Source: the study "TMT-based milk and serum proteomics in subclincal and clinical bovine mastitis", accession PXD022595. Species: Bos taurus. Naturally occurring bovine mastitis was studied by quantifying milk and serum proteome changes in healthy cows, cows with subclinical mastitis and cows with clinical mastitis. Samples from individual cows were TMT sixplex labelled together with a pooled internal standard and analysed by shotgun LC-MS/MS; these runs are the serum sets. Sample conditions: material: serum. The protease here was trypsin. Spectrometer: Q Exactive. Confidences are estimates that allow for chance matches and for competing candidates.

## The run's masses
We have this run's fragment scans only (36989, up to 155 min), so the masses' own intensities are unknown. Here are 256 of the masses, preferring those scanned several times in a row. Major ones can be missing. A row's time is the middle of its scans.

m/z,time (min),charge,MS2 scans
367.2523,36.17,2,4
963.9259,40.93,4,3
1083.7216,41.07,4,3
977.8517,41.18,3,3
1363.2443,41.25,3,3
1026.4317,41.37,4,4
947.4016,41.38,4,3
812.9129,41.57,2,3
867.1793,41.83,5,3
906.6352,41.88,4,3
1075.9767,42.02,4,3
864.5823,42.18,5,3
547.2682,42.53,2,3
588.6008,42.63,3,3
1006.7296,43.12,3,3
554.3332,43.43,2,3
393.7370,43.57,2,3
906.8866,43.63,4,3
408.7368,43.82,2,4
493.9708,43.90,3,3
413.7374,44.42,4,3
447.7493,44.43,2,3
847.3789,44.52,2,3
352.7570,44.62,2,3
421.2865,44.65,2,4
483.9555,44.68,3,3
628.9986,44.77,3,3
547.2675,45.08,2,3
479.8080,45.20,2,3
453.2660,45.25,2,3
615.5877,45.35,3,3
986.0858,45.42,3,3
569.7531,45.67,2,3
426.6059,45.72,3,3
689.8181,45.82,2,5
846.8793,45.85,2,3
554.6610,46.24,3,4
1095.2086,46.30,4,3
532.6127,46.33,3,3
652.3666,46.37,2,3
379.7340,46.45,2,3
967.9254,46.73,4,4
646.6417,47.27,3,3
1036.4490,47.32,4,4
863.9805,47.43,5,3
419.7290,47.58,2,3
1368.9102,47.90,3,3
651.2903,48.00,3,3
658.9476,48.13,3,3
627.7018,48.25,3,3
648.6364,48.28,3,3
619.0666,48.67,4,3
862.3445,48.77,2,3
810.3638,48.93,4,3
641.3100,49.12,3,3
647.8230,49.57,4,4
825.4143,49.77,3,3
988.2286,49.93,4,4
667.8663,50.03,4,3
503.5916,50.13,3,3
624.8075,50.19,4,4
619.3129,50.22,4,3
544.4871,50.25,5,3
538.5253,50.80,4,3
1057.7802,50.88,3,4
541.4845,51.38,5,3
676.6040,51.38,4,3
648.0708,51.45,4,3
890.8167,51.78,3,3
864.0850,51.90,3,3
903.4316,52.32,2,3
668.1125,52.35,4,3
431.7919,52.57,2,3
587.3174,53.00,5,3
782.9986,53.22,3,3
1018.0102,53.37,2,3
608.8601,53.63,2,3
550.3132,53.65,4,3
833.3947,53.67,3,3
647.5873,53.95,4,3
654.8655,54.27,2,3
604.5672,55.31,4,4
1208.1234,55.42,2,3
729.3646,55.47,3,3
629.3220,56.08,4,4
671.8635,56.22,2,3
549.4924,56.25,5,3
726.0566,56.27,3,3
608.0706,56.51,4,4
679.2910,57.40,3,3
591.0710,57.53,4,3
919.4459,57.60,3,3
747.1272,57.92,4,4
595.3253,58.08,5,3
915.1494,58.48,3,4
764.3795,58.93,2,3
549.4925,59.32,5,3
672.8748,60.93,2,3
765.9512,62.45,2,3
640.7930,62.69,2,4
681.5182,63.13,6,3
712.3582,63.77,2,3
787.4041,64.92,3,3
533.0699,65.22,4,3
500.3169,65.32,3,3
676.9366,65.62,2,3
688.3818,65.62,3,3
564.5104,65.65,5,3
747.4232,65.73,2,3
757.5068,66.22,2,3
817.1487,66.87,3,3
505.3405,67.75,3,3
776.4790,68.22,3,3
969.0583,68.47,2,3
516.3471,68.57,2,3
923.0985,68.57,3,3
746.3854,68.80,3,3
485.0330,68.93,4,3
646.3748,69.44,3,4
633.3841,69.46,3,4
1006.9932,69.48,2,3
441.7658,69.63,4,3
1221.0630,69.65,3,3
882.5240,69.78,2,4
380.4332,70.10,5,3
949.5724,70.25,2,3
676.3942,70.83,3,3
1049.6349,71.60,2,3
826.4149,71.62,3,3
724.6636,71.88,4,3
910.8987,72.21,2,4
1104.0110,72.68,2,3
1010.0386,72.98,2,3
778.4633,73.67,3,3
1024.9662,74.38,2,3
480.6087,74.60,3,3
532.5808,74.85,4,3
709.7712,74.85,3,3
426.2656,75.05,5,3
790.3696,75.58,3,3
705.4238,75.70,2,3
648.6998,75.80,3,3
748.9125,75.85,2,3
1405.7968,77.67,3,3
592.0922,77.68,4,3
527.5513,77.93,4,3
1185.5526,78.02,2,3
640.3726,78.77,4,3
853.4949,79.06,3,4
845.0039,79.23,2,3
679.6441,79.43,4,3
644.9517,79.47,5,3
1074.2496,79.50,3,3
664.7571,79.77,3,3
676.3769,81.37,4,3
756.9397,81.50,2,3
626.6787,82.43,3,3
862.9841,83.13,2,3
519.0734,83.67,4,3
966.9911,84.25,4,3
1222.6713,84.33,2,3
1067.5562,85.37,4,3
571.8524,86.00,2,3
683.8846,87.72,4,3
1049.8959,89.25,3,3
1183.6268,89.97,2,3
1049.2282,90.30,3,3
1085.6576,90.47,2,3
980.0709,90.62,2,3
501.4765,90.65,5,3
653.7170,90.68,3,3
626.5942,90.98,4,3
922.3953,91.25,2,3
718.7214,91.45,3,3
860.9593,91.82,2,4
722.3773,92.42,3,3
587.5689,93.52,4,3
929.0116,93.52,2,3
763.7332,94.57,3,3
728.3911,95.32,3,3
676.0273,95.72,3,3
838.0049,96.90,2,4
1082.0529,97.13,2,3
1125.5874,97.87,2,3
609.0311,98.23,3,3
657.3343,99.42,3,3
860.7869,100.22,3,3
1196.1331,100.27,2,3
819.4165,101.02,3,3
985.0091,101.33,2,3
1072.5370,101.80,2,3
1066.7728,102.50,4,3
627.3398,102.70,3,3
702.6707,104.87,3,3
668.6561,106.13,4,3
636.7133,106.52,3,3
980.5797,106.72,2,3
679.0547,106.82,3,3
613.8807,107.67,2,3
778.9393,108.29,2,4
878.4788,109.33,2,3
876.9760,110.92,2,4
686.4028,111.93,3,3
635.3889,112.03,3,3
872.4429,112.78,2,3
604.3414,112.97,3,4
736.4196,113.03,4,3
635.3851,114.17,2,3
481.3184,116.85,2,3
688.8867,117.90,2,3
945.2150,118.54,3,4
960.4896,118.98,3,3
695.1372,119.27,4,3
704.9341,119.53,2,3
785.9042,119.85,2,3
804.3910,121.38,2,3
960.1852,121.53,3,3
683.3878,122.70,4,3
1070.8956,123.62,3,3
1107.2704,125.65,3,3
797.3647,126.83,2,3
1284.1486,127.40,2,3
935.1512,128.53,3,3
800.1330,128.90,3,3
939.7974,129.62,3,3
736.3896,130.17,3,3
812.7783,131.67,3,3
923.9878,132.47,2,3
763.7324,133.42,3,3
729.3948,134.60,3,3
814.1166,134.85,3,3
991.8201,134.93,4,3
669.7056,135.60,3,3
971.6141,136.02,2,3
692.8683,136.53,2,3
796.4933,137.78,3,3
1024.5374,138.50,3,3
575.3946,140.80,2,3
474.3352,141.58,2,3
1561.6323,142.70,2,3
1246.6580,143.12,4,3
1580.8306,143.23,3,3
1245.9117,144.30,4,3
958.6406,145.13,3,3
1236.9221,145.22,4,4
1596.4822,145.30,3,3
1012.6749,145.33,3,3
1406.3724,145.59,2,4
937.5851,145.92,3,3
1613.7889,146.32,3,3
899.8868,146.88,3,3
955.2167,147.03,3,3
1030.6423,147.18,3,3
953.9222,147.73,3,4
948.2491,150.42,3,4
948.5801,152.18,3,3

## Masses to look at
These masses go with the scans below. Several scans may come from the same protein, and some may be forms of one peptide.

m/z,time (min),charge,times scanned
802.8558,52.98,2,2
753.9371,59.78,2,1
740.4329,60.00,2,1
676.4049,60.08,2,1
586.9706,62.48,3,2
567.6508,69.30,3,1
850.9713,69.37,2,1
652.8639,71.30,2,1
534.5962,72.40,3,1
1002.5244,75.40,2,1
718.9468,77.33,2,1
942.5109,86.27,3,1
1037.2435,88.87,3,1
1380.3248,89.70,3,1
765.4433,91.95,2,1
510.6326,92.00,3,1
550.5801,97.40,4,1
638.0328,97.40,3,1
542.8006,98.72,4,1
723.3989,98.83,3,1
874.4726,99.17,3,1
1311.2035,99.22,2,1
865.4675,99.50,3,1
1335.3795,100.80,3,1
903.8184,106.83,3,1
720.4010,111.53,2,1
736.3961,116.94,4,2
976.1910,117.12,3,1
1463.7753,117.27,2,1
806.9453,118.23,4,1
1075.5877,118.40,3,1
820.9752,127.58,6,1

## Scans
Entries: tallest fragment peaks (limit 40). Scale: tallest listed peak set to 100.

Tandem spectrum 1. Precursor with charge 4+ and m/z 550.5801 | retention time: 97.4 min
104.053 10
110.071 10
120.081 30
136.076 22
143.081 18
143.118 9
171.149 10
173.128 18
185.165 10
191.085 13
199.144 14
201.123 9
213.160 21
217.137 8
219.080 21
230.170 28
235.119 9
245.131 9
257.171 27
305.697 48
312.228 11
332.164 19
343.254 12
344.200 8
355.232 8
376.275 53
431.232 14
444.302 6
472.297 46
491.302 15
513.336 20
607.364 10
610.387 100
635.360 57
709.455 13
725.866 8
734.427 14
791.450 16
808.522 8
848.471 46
Fragment annotation:
ion	m/z
y1	376.275
y2	513.336
y2(2+)	257.171
y3	610.387
y3(2+)	305.697
y4	709.455
y4(2+)	355.232
y5	808.522
b1	343.254
b2	472.297
b3	635.360
b4	734.427
b5	791.450
b6	848.471
a2	444.302
a3	607.364
int VV-28	171.149
int IS-28	173.128
int LV-28	185.165
int SM-28	191.085
int VV	199.144
int IS	201.123
int LV	213.160
int ML-28	217.137
int SM	219.080
int PH	235.119
int ML	245.131
int LVV	312.228
int ISM	332.164
int MLV	344.200
int SMLV	431.232
Imm-M	104.053
Imm-H	110.071
Imm-Y	136.076
intact tag	230.170
Candidates, best first:
1. [TMT6plex]-LEYVGGISMLVVVPHK[TMT6plex] (prob. 99%)

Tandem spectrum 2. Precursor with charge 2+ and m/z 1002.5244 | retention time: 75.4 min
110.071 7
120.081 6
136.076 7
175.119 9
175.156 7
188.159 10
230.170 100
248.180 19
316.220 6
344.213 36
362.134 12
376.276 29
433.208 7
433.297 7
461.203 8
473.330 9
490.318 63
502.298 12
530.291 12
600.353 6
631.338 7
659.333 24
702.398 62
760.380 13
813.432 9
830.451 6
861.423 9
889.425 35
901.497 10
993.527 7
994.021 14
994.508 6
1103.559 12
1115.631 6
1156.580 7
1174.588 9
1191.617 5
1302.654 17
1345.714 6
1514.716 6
Fragment annotation:
ion	m/z
y1	376.276
y2	433.297
y3	490.318
y5	702.398
y6	830.451
y7	901.497
y9	1115.631
y11	1345.714
b1	344.213
b2	530.291
b3	659.333
b4	760.380
b5	889.425
b7	1103.559
b8	1174.588
b9	1302.654
b11	1514.716
y6-17	813.432
b8-18	1156.580
a1	316.220
a2	502.298
a3	631.338
p-18(2+)	993.527
p-17(2+)	994.021
intact tag	230.170
Candidates, best first:
1. [TMT6plex]-NWETEITAQPDGGK[TMT6plex] (prob. 99%)

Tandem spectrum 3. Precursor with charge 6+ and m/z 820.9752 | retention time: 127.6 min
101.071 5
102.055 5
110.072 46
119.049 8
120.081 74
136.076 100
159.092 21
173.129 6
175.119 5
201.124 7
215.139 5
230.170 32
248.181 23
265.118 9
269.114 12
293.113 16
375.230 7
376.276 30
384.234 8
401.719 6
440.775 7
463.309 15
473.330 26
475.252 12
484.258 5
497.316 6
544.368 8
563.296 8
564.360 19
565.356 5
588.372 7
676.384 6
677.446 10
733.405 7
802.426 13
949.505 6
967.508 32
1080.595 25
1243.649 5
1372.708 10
Fragment annotation:
ion	m/z
y1	376.276
y2	463.309
y3	564.360
y4	677.446
b5(2+)	384.234
b6(2+)	440.775
b7(2+)	497.316
b5-18(2+)	375.230
b9-18(2+)	588.372
int PAVHAS	563.296
Imm-H	110.072
Imm-F	120.081
intact tag	230.170
Candidates, best first:
1. [TMT6plex]-LLSHSLLVTLASHLPSDFTPAVHASLDK[TMT6plex]FLANVSTVLTSK[TMT6plex] at M+3 (prob. 55%)

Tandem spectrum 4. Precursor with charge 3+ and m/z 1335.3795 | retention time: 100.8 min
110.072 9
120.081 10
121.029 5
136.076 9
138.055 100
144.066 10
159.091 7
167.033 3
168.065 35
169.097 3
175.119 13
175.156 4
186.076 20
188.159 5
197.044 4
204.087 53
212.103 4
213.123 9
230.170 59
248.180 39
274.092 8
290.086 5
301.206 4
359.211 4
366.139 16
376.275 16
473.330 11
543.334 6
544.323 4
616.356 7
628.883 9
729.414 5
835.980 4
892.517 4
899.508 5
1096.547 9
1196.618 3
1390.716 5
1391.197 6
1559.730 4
Fragment annotation:
ion	m/z
y1	175.119
y5	616.356
y14	1559.730
b1	359.211
b7	899.508
b8(2+)	628.883
Imm-F	120.081
Imm-Y	136.076
Imm-W	159.091
intact tag	230.170
Candidates, best first:
1. [TMT6plex]-ESGPSLVK[TMT6plex]PSQTLSLTC[Carbamidomethyl]TVSGFSLSSYDVGWVR at M+1 (prob. 45%)
2. [TMT6plex]-ESGPSLVK[TMT6plex]PSQ[Deamidated]TLSLTC[Carbamidomethyl]TVSGFSLSSYDVGWVR (prob. 15%)

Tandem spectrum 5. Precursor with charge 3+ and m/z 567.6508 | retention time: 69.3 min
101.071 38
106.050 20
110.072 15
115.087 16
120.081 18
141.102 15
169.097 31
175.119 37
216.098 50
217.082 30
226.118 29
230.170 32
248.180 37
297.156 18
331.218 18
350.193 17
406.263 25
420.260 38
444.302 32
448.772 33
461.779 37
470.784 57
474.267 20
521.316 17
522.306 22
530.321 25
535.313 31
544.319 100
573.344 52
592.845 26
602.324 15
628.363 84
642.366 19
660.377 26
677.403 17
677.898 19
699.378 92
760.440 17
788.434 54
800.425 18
Fragment annotation:
ion	m/z
y1	175.119
y4	474.267
y5	602.324
y6	699.378
y6(2+)	350.193
y7	800.425
b1	331.218
b2	444.302
b3	573.344
b4	660.377
b5	788.434
b4-18	642.366
a5	760.440
int PQA	297.156
Imm-Q	101.071
intact tag	230.170
Candidates, best first:
1. [TMT6plex]-TLESQLTPQAVER (prob. 99%)

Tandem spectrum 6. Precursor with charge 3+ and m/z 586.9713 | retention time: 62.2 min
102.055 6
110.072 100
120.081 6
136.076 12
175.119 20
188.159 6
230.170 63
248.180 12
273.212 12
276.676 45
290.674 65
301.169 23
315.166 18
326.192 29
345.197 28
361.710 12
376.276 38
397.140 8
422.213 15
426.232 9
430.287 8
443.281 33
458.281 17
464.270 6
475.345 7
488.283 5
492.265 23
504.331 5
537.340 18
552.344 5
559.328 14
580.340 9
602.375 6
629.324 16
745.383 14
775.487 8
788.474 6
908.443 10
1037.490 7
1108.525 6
Fragment annotation:
ion	m/z
y1	175.119
y4	488.283
y7	745.383
y8	908.443
y9	1037.490
y10	1108.525
b3	443.281
b4	580.340
b4(2+)	290.674
b5(2+)	326.192
b6(2+)	361.710
b7(2+)	426.232
a4	552.344
Imm-E	102.055
Imm-H	110.072
Imm-Y	136.076
intact tag	230.170
Candidates, best first:
1. [TMT6plex]-VGGHAAEYGAEALER (prob. 99%)

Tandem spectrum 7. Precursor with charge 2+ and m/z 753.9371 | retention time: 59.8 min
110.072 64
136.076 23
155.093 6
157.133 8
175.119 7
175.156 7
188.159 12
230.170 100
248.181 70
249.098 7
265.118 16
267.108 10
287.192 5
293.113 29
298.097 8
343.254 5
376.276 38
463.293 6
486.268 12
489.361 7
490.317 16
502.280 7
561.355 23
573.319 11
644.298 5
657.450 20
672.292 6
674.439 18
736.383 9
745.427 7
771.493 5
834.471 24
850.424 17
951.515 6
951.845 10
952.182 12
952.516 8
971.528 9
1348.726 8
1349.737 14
Fragment annotation:
ion	m/z
y1	376.276
y2	489.361
y4	657.450
y5	771.493
b1	287.192
b3	502.280
b4	573.319
b5	736.383
b6	850.424
p-17(2+)	745.427
Imm-Y	136.076
intact tag	230.170
Candidates, best first:
1. [TMT6plex]-GNTAYNPALK[TMT6plex] (prob. 99%)

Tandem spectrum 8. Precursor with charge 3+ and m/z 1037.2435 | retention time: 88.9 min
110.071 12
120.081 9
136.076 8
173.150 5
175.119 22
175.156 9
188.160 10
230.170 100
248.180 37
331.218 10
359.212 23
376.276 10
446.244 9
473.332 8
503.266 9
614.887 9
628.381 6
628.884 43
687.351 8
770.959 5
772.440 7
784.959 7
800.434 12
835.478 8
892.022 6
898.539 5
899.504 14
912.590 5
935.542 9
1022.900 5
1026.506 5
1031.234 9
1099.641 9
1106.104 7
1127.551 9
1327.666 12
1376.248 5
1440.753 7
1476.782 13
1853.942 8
Fragment annotation:
ion	m/z
y1	175.119
y9	1026.506
y10	1127.551
y12	1327.666
y13	1440.753
y17	1853.942
y18(2+)	1106.104
y24(2+)	1376.248
b1	359.212
b2	446.244
b3	503.266
b5	687.351
b6	800.434
b7	899.504
b8(2+)	628.884
b11(2+)	784.959
b12(2+)	835.478
b13(2+)	892.022
b14(2+)	935.542
a1	331.218
a6	772.440
p-18(3+)	1031.234
Imm-F	120.081
intact tag	230.170
Candidates, best first:
1. [TMT6plex]-ESGPSLVK[TMT6plex]PSQTLSLTC[Carbamidomethyl]TVSGFSLR (prob. 90%)

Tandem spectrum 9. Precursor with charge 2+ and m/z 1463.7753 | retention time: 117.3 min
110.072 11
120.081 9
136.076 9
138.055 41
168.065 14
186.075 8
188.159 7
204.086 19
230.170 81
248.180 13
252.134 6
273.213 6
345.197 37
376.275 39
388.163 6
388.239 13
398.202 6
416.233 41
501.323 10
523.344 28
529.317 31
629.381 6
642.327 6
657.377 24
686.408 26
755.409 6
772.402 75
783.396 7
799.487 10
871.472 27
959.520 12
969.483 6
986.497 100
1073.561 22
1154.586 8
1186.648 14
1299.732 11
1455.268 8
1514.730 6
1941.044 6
Fragment annotation:
ion	m/z
y1	376.275
y2	523.344
y3	686.408
y4	799.487
y5	959.520
y6	1073.561
y7	1186.648
y8	1299.732
y14	1941.044
b1	345.197
b2	416.233
b3	529.317
b4	657.377
b5	772.402
b6	871.472
b7	986.497
b9	1154.586
b12	1514.730
a2	388.239
a3	501.323
a4	629.381
p-17(2+)	1455.268
int LNC[Carbamidomethyl]	388.163
int PATQ	398.202
int PATQML	642.327
Imm-F	120.081
Imm-Y	136.076
intact tag	230.170
Candidates, best first:
1. [TMT6plex]-DALQDVDPATQMLLLNC[Carbamidomethyl]LYFK[TMT6plex] (prob. 99%)

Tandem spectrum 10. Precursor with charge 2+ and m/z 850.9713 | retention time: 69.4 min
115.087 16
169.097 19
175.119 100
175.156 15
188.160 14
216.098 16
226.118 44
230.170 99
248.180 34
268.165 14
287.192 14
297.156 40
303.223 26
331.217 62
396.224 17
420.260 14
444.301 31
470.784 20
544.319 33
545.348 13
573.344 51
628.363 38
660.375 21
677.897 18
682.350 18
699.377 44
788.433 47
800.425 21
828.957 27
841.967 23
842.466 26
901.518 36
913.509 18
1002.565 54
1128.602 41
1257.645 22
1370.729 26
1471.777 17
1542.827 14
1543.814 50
The same neutral mass as scan 5, at another charge and at about the same time. Recurring here: scan 5's b1, b2, b3, b4, b5, y1, y6 and y7.
Fragment annotation:
ion	m/z
y1	175.119
y6	699.377
y7	800.425
y8	913.509
y10	1128.602
y11	1257.645
y12	1370.729
b1	331.217
b2	444.301
b3	573.344
b4	660.375
b5	788.433
b6	901.518
b7	1002.565
y6-17	682.350
a1	303.223
a3	545.348
p-18(2+)	841.967
p-17(2+)	842.466
int SQ	216.098
int PQ	226.118
int PQA	297.156
int PQAV	396.224
intact tag	230.170
Candidates, best first:
1. [TMT6plex]-TLESQLTPQAVER (prob. 99%)

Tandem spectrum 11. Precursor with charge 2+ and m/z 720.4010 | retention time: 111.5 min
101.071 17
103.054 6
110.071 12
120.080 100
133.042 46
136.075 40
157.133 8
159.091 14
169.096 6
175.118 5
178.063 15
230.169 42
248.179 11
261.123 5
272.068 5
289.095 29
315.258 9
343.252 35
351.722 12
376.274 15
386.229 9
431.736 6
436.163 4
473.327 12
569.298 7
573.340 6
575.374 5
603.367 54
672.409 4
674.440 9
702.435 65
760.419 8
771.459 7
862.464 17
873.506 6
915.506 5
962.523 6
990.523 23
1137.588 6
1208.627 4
Fragment annotation:
ion	m/z
b1	343.252
b3	603.367
b4	702.435
b5	862.464
b6	990.523
b7	1137.588
b8	1208.627
a1	315.258
a3	575.374
a4	674.440
a6	962.523
int PY	261.123
int C[Carbamidomethyl]Q	289.095
int C[Carbamidomethyl]QF	436.163
Imm-Q	101.071
Imm-F	120.080
Imm-C(cam)	133.042
Imm-Y	136.075
intact tag	230.169
Candidates, best first:
1. [TMT6plex]-LPYVC[Carbamidomethyl]QFAIV at M+1 (prob. 99%)

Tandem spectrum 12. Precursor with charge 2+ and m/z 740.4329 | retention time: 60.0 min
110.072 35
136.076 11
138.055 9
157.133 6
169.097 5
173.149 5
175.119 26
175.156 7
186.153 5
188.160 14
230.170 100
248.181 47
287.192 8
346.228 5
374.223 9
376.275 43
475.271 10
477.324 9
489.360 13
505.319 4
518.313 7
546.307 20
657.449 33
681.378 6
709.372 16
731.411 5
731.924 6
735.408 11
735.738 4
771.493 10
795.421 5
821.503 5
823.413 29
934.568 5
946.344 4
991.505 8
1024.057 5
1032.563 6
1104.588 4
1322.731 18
Fragment annotation:
ion	m/z
y1	376.275
y2	489.360
y4	657.449
y5	771.493
b1	287.192
b2	374.223
b3	475.271
b5	709.372
b6	823.413
b8	991.505
b9	1104.588
a2	346.228
a5	681.378
a6	795.421
p-17(2+)	731.924
intact tag	230.170
Candidates, best first:
1. [TMT6plex]-GSTSFNPALK[TMT6plex] (prob. 99%)

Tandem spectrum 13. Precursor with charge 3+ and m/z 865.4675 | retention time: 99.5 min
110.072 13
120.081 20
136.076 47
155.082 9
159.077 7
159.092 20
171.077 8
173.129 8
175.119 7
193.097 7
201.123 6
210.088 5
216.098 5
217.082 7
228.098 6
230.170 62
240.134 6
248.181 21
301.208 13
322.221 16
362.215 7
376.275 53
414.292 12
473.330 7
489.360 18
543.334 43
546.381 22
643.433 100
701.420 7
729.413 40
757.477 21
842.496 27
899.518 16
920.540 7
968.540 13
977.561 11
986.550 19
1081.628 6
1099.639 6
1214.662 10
Fragment annotation:
ion	m/z
y1	376.275
y2	489.360
y3	546.381
y4	643.433
y4(2+)	322.221
y5	757.477
y6	920.540
y7	977.561
b1	301.208
b2	414.292
b3	543.334
b4	729.413
b5	842.496
b6	899.518
b7	986.550
b8	1099.639
b9	1214.662
b7-18	968.540
b8-18	1081.628
a4	701.420
int PG	155.082
int TG	159.077
int SI-28	173.129
int SI	201.123
int TGG	216.098
int DT	217.082
Imm-Y	136.076
Imm-W	159.092
intact tag	230.170
Candidates, best first:
1. [TMT6plex]-ALEWLGSIDTGGSTGYNPGLK[TMT6plex] (prob. 99%)

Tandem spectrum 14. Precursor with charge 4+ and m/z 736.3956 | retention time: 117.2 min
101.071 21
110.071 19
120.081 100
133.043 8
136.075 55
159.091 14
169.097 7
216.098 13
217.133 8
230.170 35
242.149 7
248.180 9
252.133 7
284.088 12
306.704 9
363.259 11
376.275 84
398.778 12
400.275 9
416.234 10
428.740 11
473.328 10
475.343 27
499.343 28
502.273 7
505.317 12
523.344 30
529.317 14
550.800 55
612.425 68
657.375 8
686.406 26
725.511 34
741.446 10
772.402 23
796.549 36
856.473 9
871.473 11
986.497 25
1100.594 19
Relative to scan 9, this peptide measures about 16.02 Da heavier. Shared peaks include that scan's b3, b4, b5, b6, b7, y1, y2 and y3.
Fragment annotation:
ion	m/z
y1	376.275
y2	523.344
y3	686.406
b2	416.234
b3	529.317
b4	657.375
b5	772.402
b6	871.473
b7	986.497
int PA	169.097
int LQ	242.149
Imm-Q	101.071
Imm-F	120.081
Imm-C(cam)	133.043
Imm-Y	136.075
intact tag	230.170
Candidates, best first:
1. [TMT6plex]-DALQDVDPATQM[Oxidation]LLLNC[Carbamidomethyl]LYFK[TMT6plex] (prob. 90%)

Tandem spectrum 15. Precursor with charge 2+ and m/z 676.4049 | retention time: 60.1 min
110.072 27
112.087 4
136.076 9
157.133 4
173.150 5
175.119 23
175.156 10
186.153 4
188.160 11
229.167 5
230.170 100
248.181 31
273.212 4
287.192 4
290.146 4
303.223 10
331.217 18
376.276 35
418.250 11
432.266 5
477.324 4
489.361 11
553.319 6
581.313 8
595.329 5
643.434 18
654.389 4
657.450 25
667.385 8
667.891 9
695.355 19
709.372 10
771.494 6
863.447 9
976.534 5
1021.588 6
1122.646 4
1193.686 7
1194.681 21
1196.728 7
Fragment annotation:
ion	m/z
y1	376.276
y2	489.361
y4	643.434
y7	1021.588
b1	331.217
b2	432.266
b3	595.329
b4	709.372
b6	863.447
b7	976.534
a1	303.223
p-17(2+)	667.891
Imm-Y	136.076
intact tag	230.170
Candidates, best first:
1. [TMT6plex]-TTYNPGLK[TMT6plex] (prob. 99%)

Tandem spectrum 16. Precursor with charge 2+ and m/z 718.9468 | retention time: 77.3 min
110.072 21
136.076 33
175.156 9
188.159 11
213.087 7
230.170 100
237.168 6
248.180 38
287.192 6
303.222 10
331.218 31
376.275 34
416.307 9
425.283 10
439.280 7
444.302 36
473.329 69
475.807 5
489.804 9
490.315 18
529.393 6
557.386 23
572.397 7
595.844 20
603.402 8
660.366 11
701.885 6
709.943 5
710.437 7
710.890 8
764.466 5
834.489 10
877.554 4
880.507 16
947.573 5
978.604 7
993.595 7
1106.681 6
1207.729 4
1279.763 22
Fragment annotation:
ion	m/z
y1	376.275
y2	490.315
y3	603.402
y5	880.507
y6	993.595
y7	1106.681
b1	331.218
b2	444.302
b3	557.386
b5	834.489
b6	947.573
a1	303.222
a2	416.307
a3	529.393
p-18(2+)	709.943
p-17(2+)	710.437
Imm-Y	136.076
intact tag	230.170
Candidates, best first:
1. [TMT6plex]-TLIYNLNK[TMT6plex] (prob. 99%)

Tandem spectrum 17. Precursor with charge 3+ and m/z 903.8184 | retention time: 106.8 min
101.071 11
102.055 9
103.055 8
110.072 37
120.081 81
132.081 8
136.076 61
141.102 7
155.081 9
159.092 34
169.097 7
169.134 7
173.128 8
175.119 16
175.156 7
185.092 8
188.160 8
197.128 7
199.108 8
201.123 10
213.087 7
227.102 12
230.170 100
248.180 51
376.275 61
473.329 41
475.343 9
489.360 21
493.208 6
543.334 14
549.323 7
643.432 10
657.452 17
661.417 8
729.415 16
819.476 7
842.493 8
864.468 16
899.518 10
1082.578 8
Fragment annotation:
ion	m/z
y1	376.275
y2	489.360
y4	657.452
b3	543.334
Imm-E	102.055
Imm-Y	136.076
intact tag	230.170
Candidates, best first:
1. [TMT6plex]-ALEC[Carbamidomethyl]LGGISRDGDISYNPALK[TMT6plex] at M+2 (prob. 30%)
2. [TMT6plex]-ALEC[Carbamidomethyl]LGGISRDGDISYN[Deamidated]PALK[TMT6plex] at M+1 (prob. 30%)

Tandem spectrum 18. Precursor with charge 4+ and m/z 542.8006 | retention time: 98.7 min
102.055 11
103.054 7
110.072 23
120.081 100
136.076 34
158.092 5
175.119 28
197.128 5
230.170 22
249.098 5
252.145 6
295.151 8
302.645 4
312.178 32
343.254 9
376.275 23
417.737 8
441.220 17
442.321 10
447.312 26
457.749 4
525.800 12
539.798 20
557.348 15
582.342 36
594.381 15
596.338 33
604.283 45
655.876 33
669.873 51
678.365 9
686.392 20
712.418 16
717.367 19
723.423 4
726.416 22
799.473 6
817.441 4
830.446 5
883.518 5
Fragment annotation:
ion	m/z
y1	175.119
y2	312.178
y3	441.220
y4	604.283
y4(2+)	302.645
y5	717.367
y6	830.446
b4	678.365
b5(2+)	417.737
b7(2+)	539.798
b8(2+)	596.338
b9(2+)	669.873
b10(2+)	726.416
y1-17	158.092
y2-17	295.151
b5-17	817.441
b6-17(2+)	457.749
Imm-E	102.055
Imm-H	110.072
Imm-F	120.081
Imm-Y	136.076
intact tag	230.170
Candidates, best first:
1. [TMT6plex]-FSVDRPFLFLIYEHR (prob. 99%)

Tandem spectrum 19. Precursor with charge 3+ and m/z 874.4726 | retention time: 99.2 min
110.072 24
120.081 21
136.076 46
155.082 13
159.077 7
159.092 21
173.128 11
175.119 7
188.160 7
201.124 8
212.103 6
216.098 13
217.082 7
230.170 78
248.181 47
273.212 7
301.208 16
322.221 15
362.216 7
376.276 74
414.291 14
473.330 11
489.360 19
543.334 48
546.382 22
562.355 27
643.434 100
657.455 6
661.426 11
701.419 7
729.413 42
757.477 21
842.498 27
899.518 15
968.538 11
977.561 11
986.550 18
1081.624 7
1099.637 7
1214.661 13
Fragment annotation:
ion	m/z
y1	376.276
y2	489.360
y3	546.382
y4	643.434
y4(2+)	322.221
y5	757.477
y7	977.561
b1	301.208
b2	414.291
b3	543.334
b4	729.413
b5	842.498
b6	899.518
b7	986.550
b8	1099.637
b9	1214.661
b7-18	968.538
b8-18	1081.624
a1	273.212
a4	701.419
int PG	155.082
int TG	159.077
int SI-28	173.128
int SI	201.124
int NP	212.103
int NT	216.098
int DT	217.082
Imm-Y	136.076
Imm-W	159.092
intact tag	230.170
Candidates, best first:
1. [TMT6plex]-ALEWLGSIDTGGNTGYNPGLK[TMT6plex] (prob. 99%)

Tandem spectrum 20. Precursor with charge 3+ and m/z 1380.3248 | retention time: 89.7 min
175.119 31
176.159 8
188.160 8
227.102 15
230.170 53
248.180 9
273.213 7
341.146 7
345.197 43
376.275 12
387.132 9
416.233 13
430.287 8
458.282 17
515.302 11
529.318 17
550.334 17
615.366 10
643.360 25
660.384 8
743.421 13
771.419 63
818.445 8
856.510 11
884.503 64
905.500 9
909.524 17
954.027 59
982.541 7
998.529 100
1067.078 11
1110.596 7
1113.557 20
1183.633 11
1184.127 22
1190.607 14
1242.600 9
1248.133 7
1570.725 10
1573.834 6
Fragment annotation: none made
Candidates, best first: none found

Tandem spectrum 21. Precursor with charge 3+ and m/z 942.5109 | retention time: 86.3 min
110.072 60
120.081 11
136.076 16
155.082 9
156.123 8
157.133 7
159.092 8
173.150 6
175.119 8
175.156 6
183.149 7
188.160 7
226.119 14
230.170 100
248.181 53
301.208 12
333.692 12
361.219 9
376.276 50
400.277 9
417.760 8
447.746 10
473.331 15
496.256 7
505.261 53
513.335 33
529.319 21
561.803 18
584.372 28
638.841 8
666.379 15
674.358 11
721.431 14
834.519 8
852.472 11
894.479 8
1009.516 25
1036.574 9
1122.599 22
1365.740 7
Fragment annotation:
ion	m/z
y1	376.276
y2	513.335
y3	584.372
y4	721.431
y4(2+)	361.219
y5	834.519
y5(2+)	417.760
y7	1036.574
y10	1365.740
y14(2+)	852.472
b1	301.208
b2	400.277
b3	529.319
b4	666.379
b4(2+)	333.692
b6(2+)	447.746
b7	1009.516
b7(2+)	505.261
b8	1122.599
b8(2+)	561.803
b10(2+)	638.841
b11(2+)	674.358
b7-18(2+)	496.256
int PG	155.082
int PGA	226.119
Imm-H	110.072
intact tag	230.170
Candidates, best first:
1. [TMT6plex]-AVEHLDDLPGALSELSDLHAHK[TMT6plex] (prob. 99%)

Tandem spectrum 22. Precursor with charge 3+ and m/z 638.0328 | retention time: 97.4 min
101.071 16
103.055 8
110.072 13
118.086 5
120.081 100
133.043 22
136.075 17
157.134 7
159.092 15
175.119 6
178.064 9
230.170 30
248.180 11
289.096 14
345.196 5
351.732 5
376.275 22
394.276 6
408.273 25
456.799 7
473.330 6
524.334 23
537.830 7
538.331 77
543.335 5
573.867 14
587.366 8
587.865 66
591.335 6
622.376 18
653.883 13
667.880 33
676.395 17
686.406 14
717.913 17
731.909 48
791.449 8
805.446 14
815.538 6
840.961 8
Fragment annotation:
ion	m/z
y1	118.086
b1	345.196
b2(2+)	351.732
b3	815.538
b3(2+)	408.273
b4(2+)	456.799
b5(2+)	538.331
b6(2+)	587.865
b7(2+)	667.880
b8(2+)	731.909
b9(2+)	805.446
b10(2+)	840.961
int C[Carbamidomethyl]Q	289.096
Imm-Q	101.071
Imm-F	120.081
Imm-C(cam)	133.043
Imm-Y	136.075
intact tag	230.170
Candidates, best first:
1. [TMT6plex]-DK[TMT6plex]LPYVC[Carbamidomethyl]QFAIV at M+1 (prob. 99%)

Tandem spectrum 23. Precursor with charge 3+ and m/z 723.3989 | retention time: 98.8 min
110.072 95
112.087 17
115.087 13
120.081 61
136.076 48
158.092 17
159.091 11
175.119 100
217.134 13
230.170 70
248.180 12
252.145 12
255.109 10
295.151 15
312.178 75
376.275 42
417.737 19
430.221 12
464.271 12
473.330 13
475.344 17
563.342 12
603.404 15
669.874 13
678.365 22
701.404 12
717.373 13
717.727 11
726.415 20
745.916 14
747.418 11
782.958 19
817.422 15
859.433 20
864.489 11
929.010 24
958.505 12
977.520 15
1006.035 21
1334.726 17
The same neutral mass as scan 18, in a different charge state and at about the same time. Recurring here: that scan's b4, b5(2+), b9(2+), b10(2+), y1, y2 and y5.
Fragment annotation:
ion	m/z
y1	175.119
y2	312.178
y5	717.373
y7	977.520
y10	1334.726
y11(2+)	745.916
b2	464.271
b3	563.342
b4	678.365
b5(2+)	417.737
b9(2+)	669.874
b10(2+)	726.415
b11(2+)	782.958
b12(2+)	864.489
b13(2+)	929.010
y1-17	158.092
y2-17	295.151
p-17(3+)	717.727
Imm-H	110.072
Imm-R-17	112.087
Imm-F	120.081
Imm-Y	136.076
intact tag	230.170
Candidates, best first:
1. [TMT6plex]-FSVDRPFLFLIYEHR (prob. 99%)

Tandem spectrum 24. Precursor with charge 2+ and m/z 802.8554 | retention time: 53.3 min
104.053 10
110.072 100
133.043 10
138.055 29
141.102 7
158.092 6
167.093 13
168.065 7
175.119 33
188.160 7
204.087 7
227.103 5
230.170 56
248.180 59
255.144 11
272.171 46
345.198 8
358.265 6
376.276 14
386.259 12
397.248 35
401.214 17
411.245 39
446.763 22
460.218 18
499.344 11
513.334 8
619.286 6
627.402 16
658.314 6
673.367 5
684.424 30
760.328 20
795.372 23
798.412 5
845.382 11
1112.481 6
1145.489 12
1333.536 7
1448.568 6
Fragment annotation:
ion	m/z
y1	175.119
y2	272.171
y3	401.214
y5	619.286
y7	845.382
y11	1145.489
b1	345.198
b6	760.328
b11	1333.536
y1-17	158.092
y2-17	255.144
Imm-M	104.053
intact tag	230.170
Candidates, best first:
1. [TMT6plex]-DDGGGEPESMEPR (prob. 99%)

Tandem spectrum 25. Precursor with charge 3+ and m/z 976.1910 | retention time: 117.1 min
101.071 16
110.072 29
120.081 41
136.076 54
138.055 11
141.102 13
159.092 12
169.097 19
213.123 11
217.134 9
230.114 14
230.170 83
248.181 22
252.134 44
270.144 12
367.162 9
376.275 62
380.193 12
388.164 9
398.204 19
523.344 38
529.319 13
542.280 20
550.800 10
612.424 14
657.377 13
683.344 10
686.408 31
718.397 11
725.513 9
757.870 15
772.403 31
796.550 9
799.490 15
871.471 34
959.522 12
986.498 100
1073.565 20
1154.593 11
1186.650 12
Same neutral mass as scan 9, at another charge and at about the same time. The peaks in common include scan 9's b9, y1, y2, y3, y4, y5, y6 and y7.
Fragment annotation:
ion	m/z
y1	376.275
y2	523.344
y3	686.408
y4	799.490
y5	959.522
y6	1073.565
y7	1186.650
b3	529.319
b4	657.377
b5	772.403
b6	871.471
b7	986.498
b9	1154.593
int PA-28	141.102
int PA	169.097
int TQ	230.114
int PAT-18	252.134
int PAT	270.144
int LNC[Carbamidomethyl]	388.164
int PATQ	398.204
Imm-Q	101.071
Imm-F	120.081
Imm-Y	136.076
intact tag	230.170
Candidates, best first:
1. [TMT6plex]-DALQDVDPATQMLLLNC[Carbamidomethyl]LYFK[TMT6plex] (prob. 99%)

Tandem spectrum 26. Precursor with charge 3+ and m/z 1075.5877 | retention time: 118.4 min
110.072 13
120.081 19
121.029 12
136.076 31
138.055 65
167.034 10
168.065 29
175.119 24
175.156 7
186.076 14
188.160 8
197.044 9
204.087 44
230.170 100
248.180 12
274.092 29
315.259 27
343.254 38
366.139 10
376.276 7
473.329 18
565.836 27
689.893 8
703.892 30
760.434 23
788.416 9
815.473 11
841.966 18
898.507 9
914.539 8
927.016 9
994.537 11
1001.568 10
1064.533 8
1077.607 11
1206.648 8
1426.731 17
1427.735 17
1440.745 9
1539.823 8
Fragment annotation:
ion	m/z
y1	376.276
y2	473.329
y7	1001.568
y5-18	815.473
Imm-F	120.081
Imm-Y	136.076
intact tag	230.170
Candidates, best first:
1. [TMT6plex]-NFPAVLAGSLYTMSSQLTLPASLC[Carbamidomethyl]PK[TMT6plex] (prob. 60%)

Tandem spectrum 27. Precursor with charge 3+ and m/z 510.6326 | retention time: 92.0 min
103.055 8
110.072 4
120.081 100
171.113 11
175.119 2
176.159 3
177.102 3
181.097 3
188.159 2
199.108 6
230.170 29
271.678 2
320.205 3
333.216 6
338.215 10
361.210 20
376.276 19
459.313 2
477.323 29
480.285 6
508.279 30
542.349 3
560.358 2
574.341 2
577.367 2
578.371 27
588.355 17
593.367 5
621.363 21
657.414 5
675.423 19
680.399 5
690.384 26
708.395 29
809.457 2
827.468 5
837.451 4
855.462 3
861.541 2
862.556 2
Fragment annotation:
ion	m/z
y1	376.276
y2	477.323
y3	578.371
y4	675.423
y4(2+)	338.215
b1	361.210
b2	508.279
b3	621.363
b4	708.395
b5	855.462
y2-18	459.313
y3-18	560.358
y4-18	657.414
b4-18	690.384
b5-18	837.451
a1	333.216
a2	480.285
a3	593.367
a4	680.399
a5	827.468
int PT-28	171.113
int PT-18	181.097
int PT	199.108
Imm-F	120.081
intact tag	230.170
Candidates, best first:
1. [TMT6plex]-MFLSFPTTK[TMT6plex] (prob. 99%)

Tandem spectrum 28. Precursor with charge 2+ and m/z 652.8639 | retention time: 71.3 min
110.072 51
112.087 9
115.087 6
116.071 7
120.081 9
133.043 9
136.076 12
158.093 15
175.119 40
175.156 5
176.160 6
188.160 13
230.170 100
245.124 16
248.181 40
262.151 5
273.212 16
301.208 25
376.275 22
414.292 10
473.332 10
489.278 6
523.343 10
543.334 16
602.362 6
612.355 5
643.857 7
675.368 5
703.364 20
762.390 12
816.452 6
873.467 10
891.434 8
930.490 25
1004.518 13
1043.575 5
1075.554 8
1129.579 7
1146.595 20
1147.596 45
Fragment annotation:
ion	m/z
y1	175.119
y2	262.151
y5	489.278
y6	602.362
y7	762.390
y8	891.434
y9	1004.518
b1	301.208
b2	414.292
b3	543.334
b4	703.364
b5	816.452
b6	873.467
b7	930.490
b8	1043.575
y1-17	158.093
y2-17	245.124
a1	273.212
a4	675.368
p-18(2+)	643.857
Imm-R-17	112.087
Imm-C(cam)	133.043
intact tag	230.170
Candidates, best first:
1. [TMT6plex]-ALEC[Carbamidomethyl]LGGISR (prob. 99%)

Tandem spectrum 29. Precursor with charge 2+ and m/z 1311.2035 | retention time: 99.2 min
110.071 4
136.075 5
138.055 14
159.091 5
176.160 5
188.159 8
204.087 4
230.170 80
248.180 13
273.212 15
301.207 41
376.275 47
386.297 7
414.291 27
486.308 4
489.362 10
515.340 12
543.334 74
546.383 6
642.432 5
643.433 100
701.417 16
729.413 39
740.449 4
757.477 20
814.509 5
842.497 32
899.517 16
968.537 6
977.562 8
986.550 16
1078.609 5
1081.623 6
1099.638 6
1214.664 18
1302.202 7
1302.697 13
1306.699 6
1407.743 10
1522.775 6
The same neutral mass as scan 19, at another charge and at about the same time. Recurring here: that scan's b8, b9, y1, y2, y3, y4, y5 and y7.
Fragment annotation:
ion	m/z
y1	376.275
y2	489.362
y3	546.383
y4	643.433
y5	757.477
y7	977.562
y8	1078.609
y11	1306.699
y12	1407.743
y13	1522.775
b1	301.207
b2	414.291
b3	543.334
b4	729.413
b5	842.497
b6	899.517
b7	986.550
b8	1099.638
b9	1214.664
y5-17	740.449
b7-18	968.537
b8-18	1081.623
a1	273.212
a2	386.297
a3	515.340
a4	701.417
p-18(2+)	1302.202
p-17(2+)	1302.697
Imm-Y	136.075
Imm-W	159.091
intact tag	230.170
Candidates, best first:
1. [TMT6plex]-ALEWLGSIDTGGNTGYNPGLK[TMT6plex] (prob. 99%)

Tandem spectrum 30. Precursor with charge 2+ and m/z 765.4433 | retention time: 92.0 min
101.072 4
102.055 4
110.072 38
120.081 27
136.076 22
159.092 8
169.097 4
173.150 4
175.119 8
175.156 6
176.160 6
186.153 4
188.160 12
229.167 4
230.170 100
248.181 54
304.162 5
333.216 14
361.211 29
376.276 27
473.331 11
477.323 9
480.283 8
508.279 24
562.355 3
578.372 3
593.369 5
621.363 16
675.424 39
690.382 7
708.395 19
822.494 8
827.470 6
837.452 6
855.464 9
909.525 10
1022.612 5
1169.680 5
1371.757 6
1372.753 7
The same neutral mass as scan 27, in a different charge state and at about the same time. Shared peaks include scan 27's b2, b3, b4, b5, y1, y2, y3 and y4.
Fragment annotation:
ion	m/z
y1	376.276
y2	477.323
y3	578.372
y4	675.424
y5	822.494
y6	909.525
y7	1022.612
y8	1169.680
b1	361.211
b2	508.279
b3	621.363
b4	708.395
b5	855.464
b4-18	690.382
b5-18	837.452
a1	333.216
a2	480.283
a3	593.369
a5	827.470
Imm-F	120.081
intact tag	230.170
Candidates, best first:
1. [TMT6plex]-MFLSFPTTK[TMT6plex] (prob. 99%)

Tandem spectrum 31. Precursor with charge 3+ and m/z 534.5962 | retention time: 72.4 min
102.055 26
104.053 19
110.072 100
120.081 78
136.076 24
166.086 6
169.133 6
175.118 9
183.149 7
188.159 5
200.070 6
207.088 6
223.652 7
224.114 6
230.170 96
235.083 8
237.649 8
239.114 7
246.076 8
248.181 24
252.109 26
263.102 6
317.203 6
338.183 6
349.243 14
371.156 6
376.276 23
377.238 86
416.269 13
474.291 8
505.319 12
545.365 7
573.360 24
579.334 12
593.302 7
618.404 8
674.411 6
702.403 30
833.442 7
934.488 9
Fragment annotation:
ion	m/z
y1	166.086
b1	377.238
b2	474.291
b3	573.360
b4	702.403
b5	833.442
b6	934.488
b8(2+)	593.302
y2-17	263.102
a1	349.243
a3	545.365
a4	674.411
int HN-28	224.114
int TH	239.114
int HN	252.109
Imm-E	102.055
Imm-M	104.053
Imm-H	110.072
Imm-F	120.081
intact tag	230.170
Candidates, best first:
1. [TMT6plex]-FPVEMTHNHNF (prob. 99%)

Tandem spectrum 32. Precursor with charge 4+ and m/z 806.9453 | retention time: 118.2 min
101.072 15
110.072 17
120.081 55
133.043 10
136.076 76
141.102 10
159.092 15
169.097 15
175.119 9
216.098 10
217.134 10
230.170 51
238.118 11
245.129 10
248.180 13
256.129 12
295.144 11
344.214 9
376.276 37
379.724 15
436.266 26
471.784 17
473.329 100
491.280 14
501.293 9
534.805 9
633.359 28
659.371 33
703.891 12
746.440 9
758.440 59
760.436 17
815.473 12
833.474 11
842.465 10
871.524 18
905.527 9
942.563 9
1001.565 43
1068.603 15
Fragment annotation:
ion	m/z
y1	376.276
y2	473.329
y3	633.359
y4	746.440
y5	833.474
y7	1001.565
b1	344.214
b2	491.280
b4	659.371
b5	758.440
b6	871.524
b7	942.563
y5-18	815.473
b9-18	1068.603
int PA-28	141.102
int PA	169.097
int SQ	216.098
int FP-28	217.134
int PAS-18	238.118
int FP	245.129
int PAS	256.129
Imm-Q	101.072
Imm-F	120.081
Imm-C(cam)	133.043
Imm-Y	136.076
intact tag	230.170
Candidates, best first:
1. [TMT6plex]-NFPAVLAGSLYTMSSQLTLPASLC[Carbamidomethyl]PK[TMT6plex] (prob. 90%)

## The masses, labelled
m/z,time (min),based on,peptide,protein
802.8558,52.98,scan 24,[TMT6plex]-DDGGGEPESMEPR,SERPIND1
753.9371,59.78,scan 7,[TMT6plex]-GNTAYNPALK[TMT6plex],Ig-like domain-containing protein (A5D7Q2)
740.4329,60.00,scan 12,[TMT6plex]-GSTSFNPALK[TMT6plex],a variant or close relative of Ig-like domain-containing protein (A5D7Q2)
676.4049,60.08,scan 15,[TMT6plex]-TTYNPGLK[TMT6plex],a variant or close relative of Ig-like domain-containing protein (A5D7Q2)
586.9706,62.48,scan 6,[TMT6plex]-VGGHAAEYGAEALER,HBA (or a close relative)
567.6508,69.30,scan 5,[TMT6plex]-TLESQLTPQAVER,SERPIND1
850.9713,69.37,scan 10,[TMT6plex]-TLESQLTPQAVER,SERPIND1
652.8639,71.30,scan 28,[TMT6plex]-ALEC[Carbamidomethyl]LGGISR,a variant or close relative of Ig-like domain-containing protein (A5D7Q2)
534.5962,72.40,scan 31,[TMT6plex]-FPVEMTHNHNF,SERPIND1
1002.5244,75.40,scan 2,[TMT6plex]-NWETEITAQPDGGK[TMT6plex],CLEC3B
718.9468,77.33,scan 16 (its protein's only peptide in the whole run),[TMT6plex]-TLIYNLNK[TMT6plex],Ig-like domain-containing protein (G3MZE0) (rests on one peptide)
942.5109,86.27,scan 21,[TMT6plex]-AVEHLDDLPGALSELSDLHAHK[TMT6plex],HBA (or a close relative)
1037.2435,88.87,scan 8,[TMT6plex]-ESGPSLVK[TMT6plex]PSQTLSLTC[Carbamidomethyl]TVSGFSLR,a variant or close relative of Ig-like domain-containing protein (A5D7Q2)
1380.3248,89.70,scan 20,unassigned,-
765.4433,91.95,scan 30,[TMT6plex]-MFLSFPTTK[TMT6plex],HBA (or a close relative)
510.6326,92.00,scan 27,[TMT6plex]-MFLSFPTTK[TMT6plex],HBA (or a close relative)
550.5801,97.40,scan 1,[TMT6plex]-LEYVGGISMLVVVPHK[TMT6plex],SERPIND1
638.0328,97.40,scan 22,[TMT6plex]-DK[TMT6plex]LPYVC[Carbamidomethyl]QFAIV at M+1,CLEC3B
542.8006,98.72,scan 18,[TMT6plex]-FSVDRPFLFLIYEHR,SERPIND1
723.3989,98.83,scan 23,[TMT6plex]-FSVDRPFLFLIYEHR,SERPIND1
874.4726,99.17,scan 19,[TMT6plex]-ALEWLGSIDTGGNTGYNPGLK[TMT6plex],a variant or close relative of Ig-like domain-containing protein (A5D7Q2)
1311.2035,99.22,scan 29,[TMT6plex]-ALEWLGSIDTGGNTGYNPGLK[TMT6plex],a variant or close relative of Ig-like domain-containing protein (A5D7Q2)
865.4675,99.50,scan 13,[TMT6plex]-ALEWLGSIDTGGSTGYNPGLK[TMT6plex],a variant or close relative of Ig-like domain-containing protein (A5D7Q2)
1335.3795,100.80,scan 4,[TMT6plex]-ESGPSLVK[TMT6plex]PSQTLSLTC[Carbamidomethyl]TVSGFSLSSYDVGWVR at M+1 (only a guess),"a variant or close relative of Ig-like domain-containing protein (A5D7Q2), if the peptide is right"
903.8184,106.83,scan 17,[TMT6plex]-ALEC[Carbamidomethyl]LGGISRDGDISYNPALK[TMT6plex] at M+2 (only a guess),"a variant or close relative of Ig-like domain-containing protein (A5D7Q2), if the peptide is right"
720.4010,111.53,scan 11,[TMT6plex]-LPYVC[Carbamidomethyl]QFAIV at M+1,CLEC3B
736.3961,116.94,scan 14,[TMT6plex]-DALQDVDPATQM[Oxidation]LLLNC[Carbamidomethyl]LYFK[TMT6plex],SERPIND1
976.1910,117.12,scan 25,[TMT6plex]-DALQDVDPATQMLLLNC[Carbamidomethyl]LYFK[TMT6plex],SERPIND1
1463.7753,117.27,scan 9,[TMT6plex]-DALQDVDPATQMLLLNC[Carbamidomethyl]LYFK[TMT6plex],SERPIND1
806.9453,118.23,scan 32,[TMT6plex]-NFPAVLAGSLYTMSSQLTLPASLC[Carbamidomethyl]PK[TMT6plex],Ig-like domain-containing protein (A5D7Q2)
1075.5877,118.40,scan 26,[TMT6plex]-NFPAVLAGSLYTMSSQLTLPASLC[Carbamidomethyl]PK[TMT6plex] (uncertain),"Ig-like domain-containing protein (A5D7Q2), if the peptide is right"
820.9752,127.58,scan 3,[TMT6plex]-LLSHSLLVTLASHLPSDFTPAVHASLDK[TMT6plex]FLANVSTVLTSK[TMT6plex] at M+3 (uncertain),"HBA (or a close relative), if the peptide is right"

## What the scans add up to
- Scans 1, 5, 9, 10, 14, 18, 23, 24, 25 and 31: 6 peptides of Serpin family D member 1 (SERPIND1, F6R4P6). These scans cover residues 98-110, 343-363, 370-380, 414-429, 435-447 and 536-550 of its 566 residues.
- Scans 2, 11 and 22: 3 peptides of Tetranectin (CLEC3B, Q2KIS7). These scans cover residues 156-169 and 191-202 of its 202 residues.
- Scans 6, 21, 27 and 30: 3 peptides of Hemoglobin subunit alpha (HBA, P01966). These scans cover residues 18-41 and 70-91 of its 142 residues. Scan 3 may belong here too.
- Scans 7, 8, 12, 13, 15, 19, 28, 29 and 32: 8 peptides of Ig-like domain-containing protein (A5D7Q2) or of its close relatives. Scans 4, 17 and 26 may belong here too.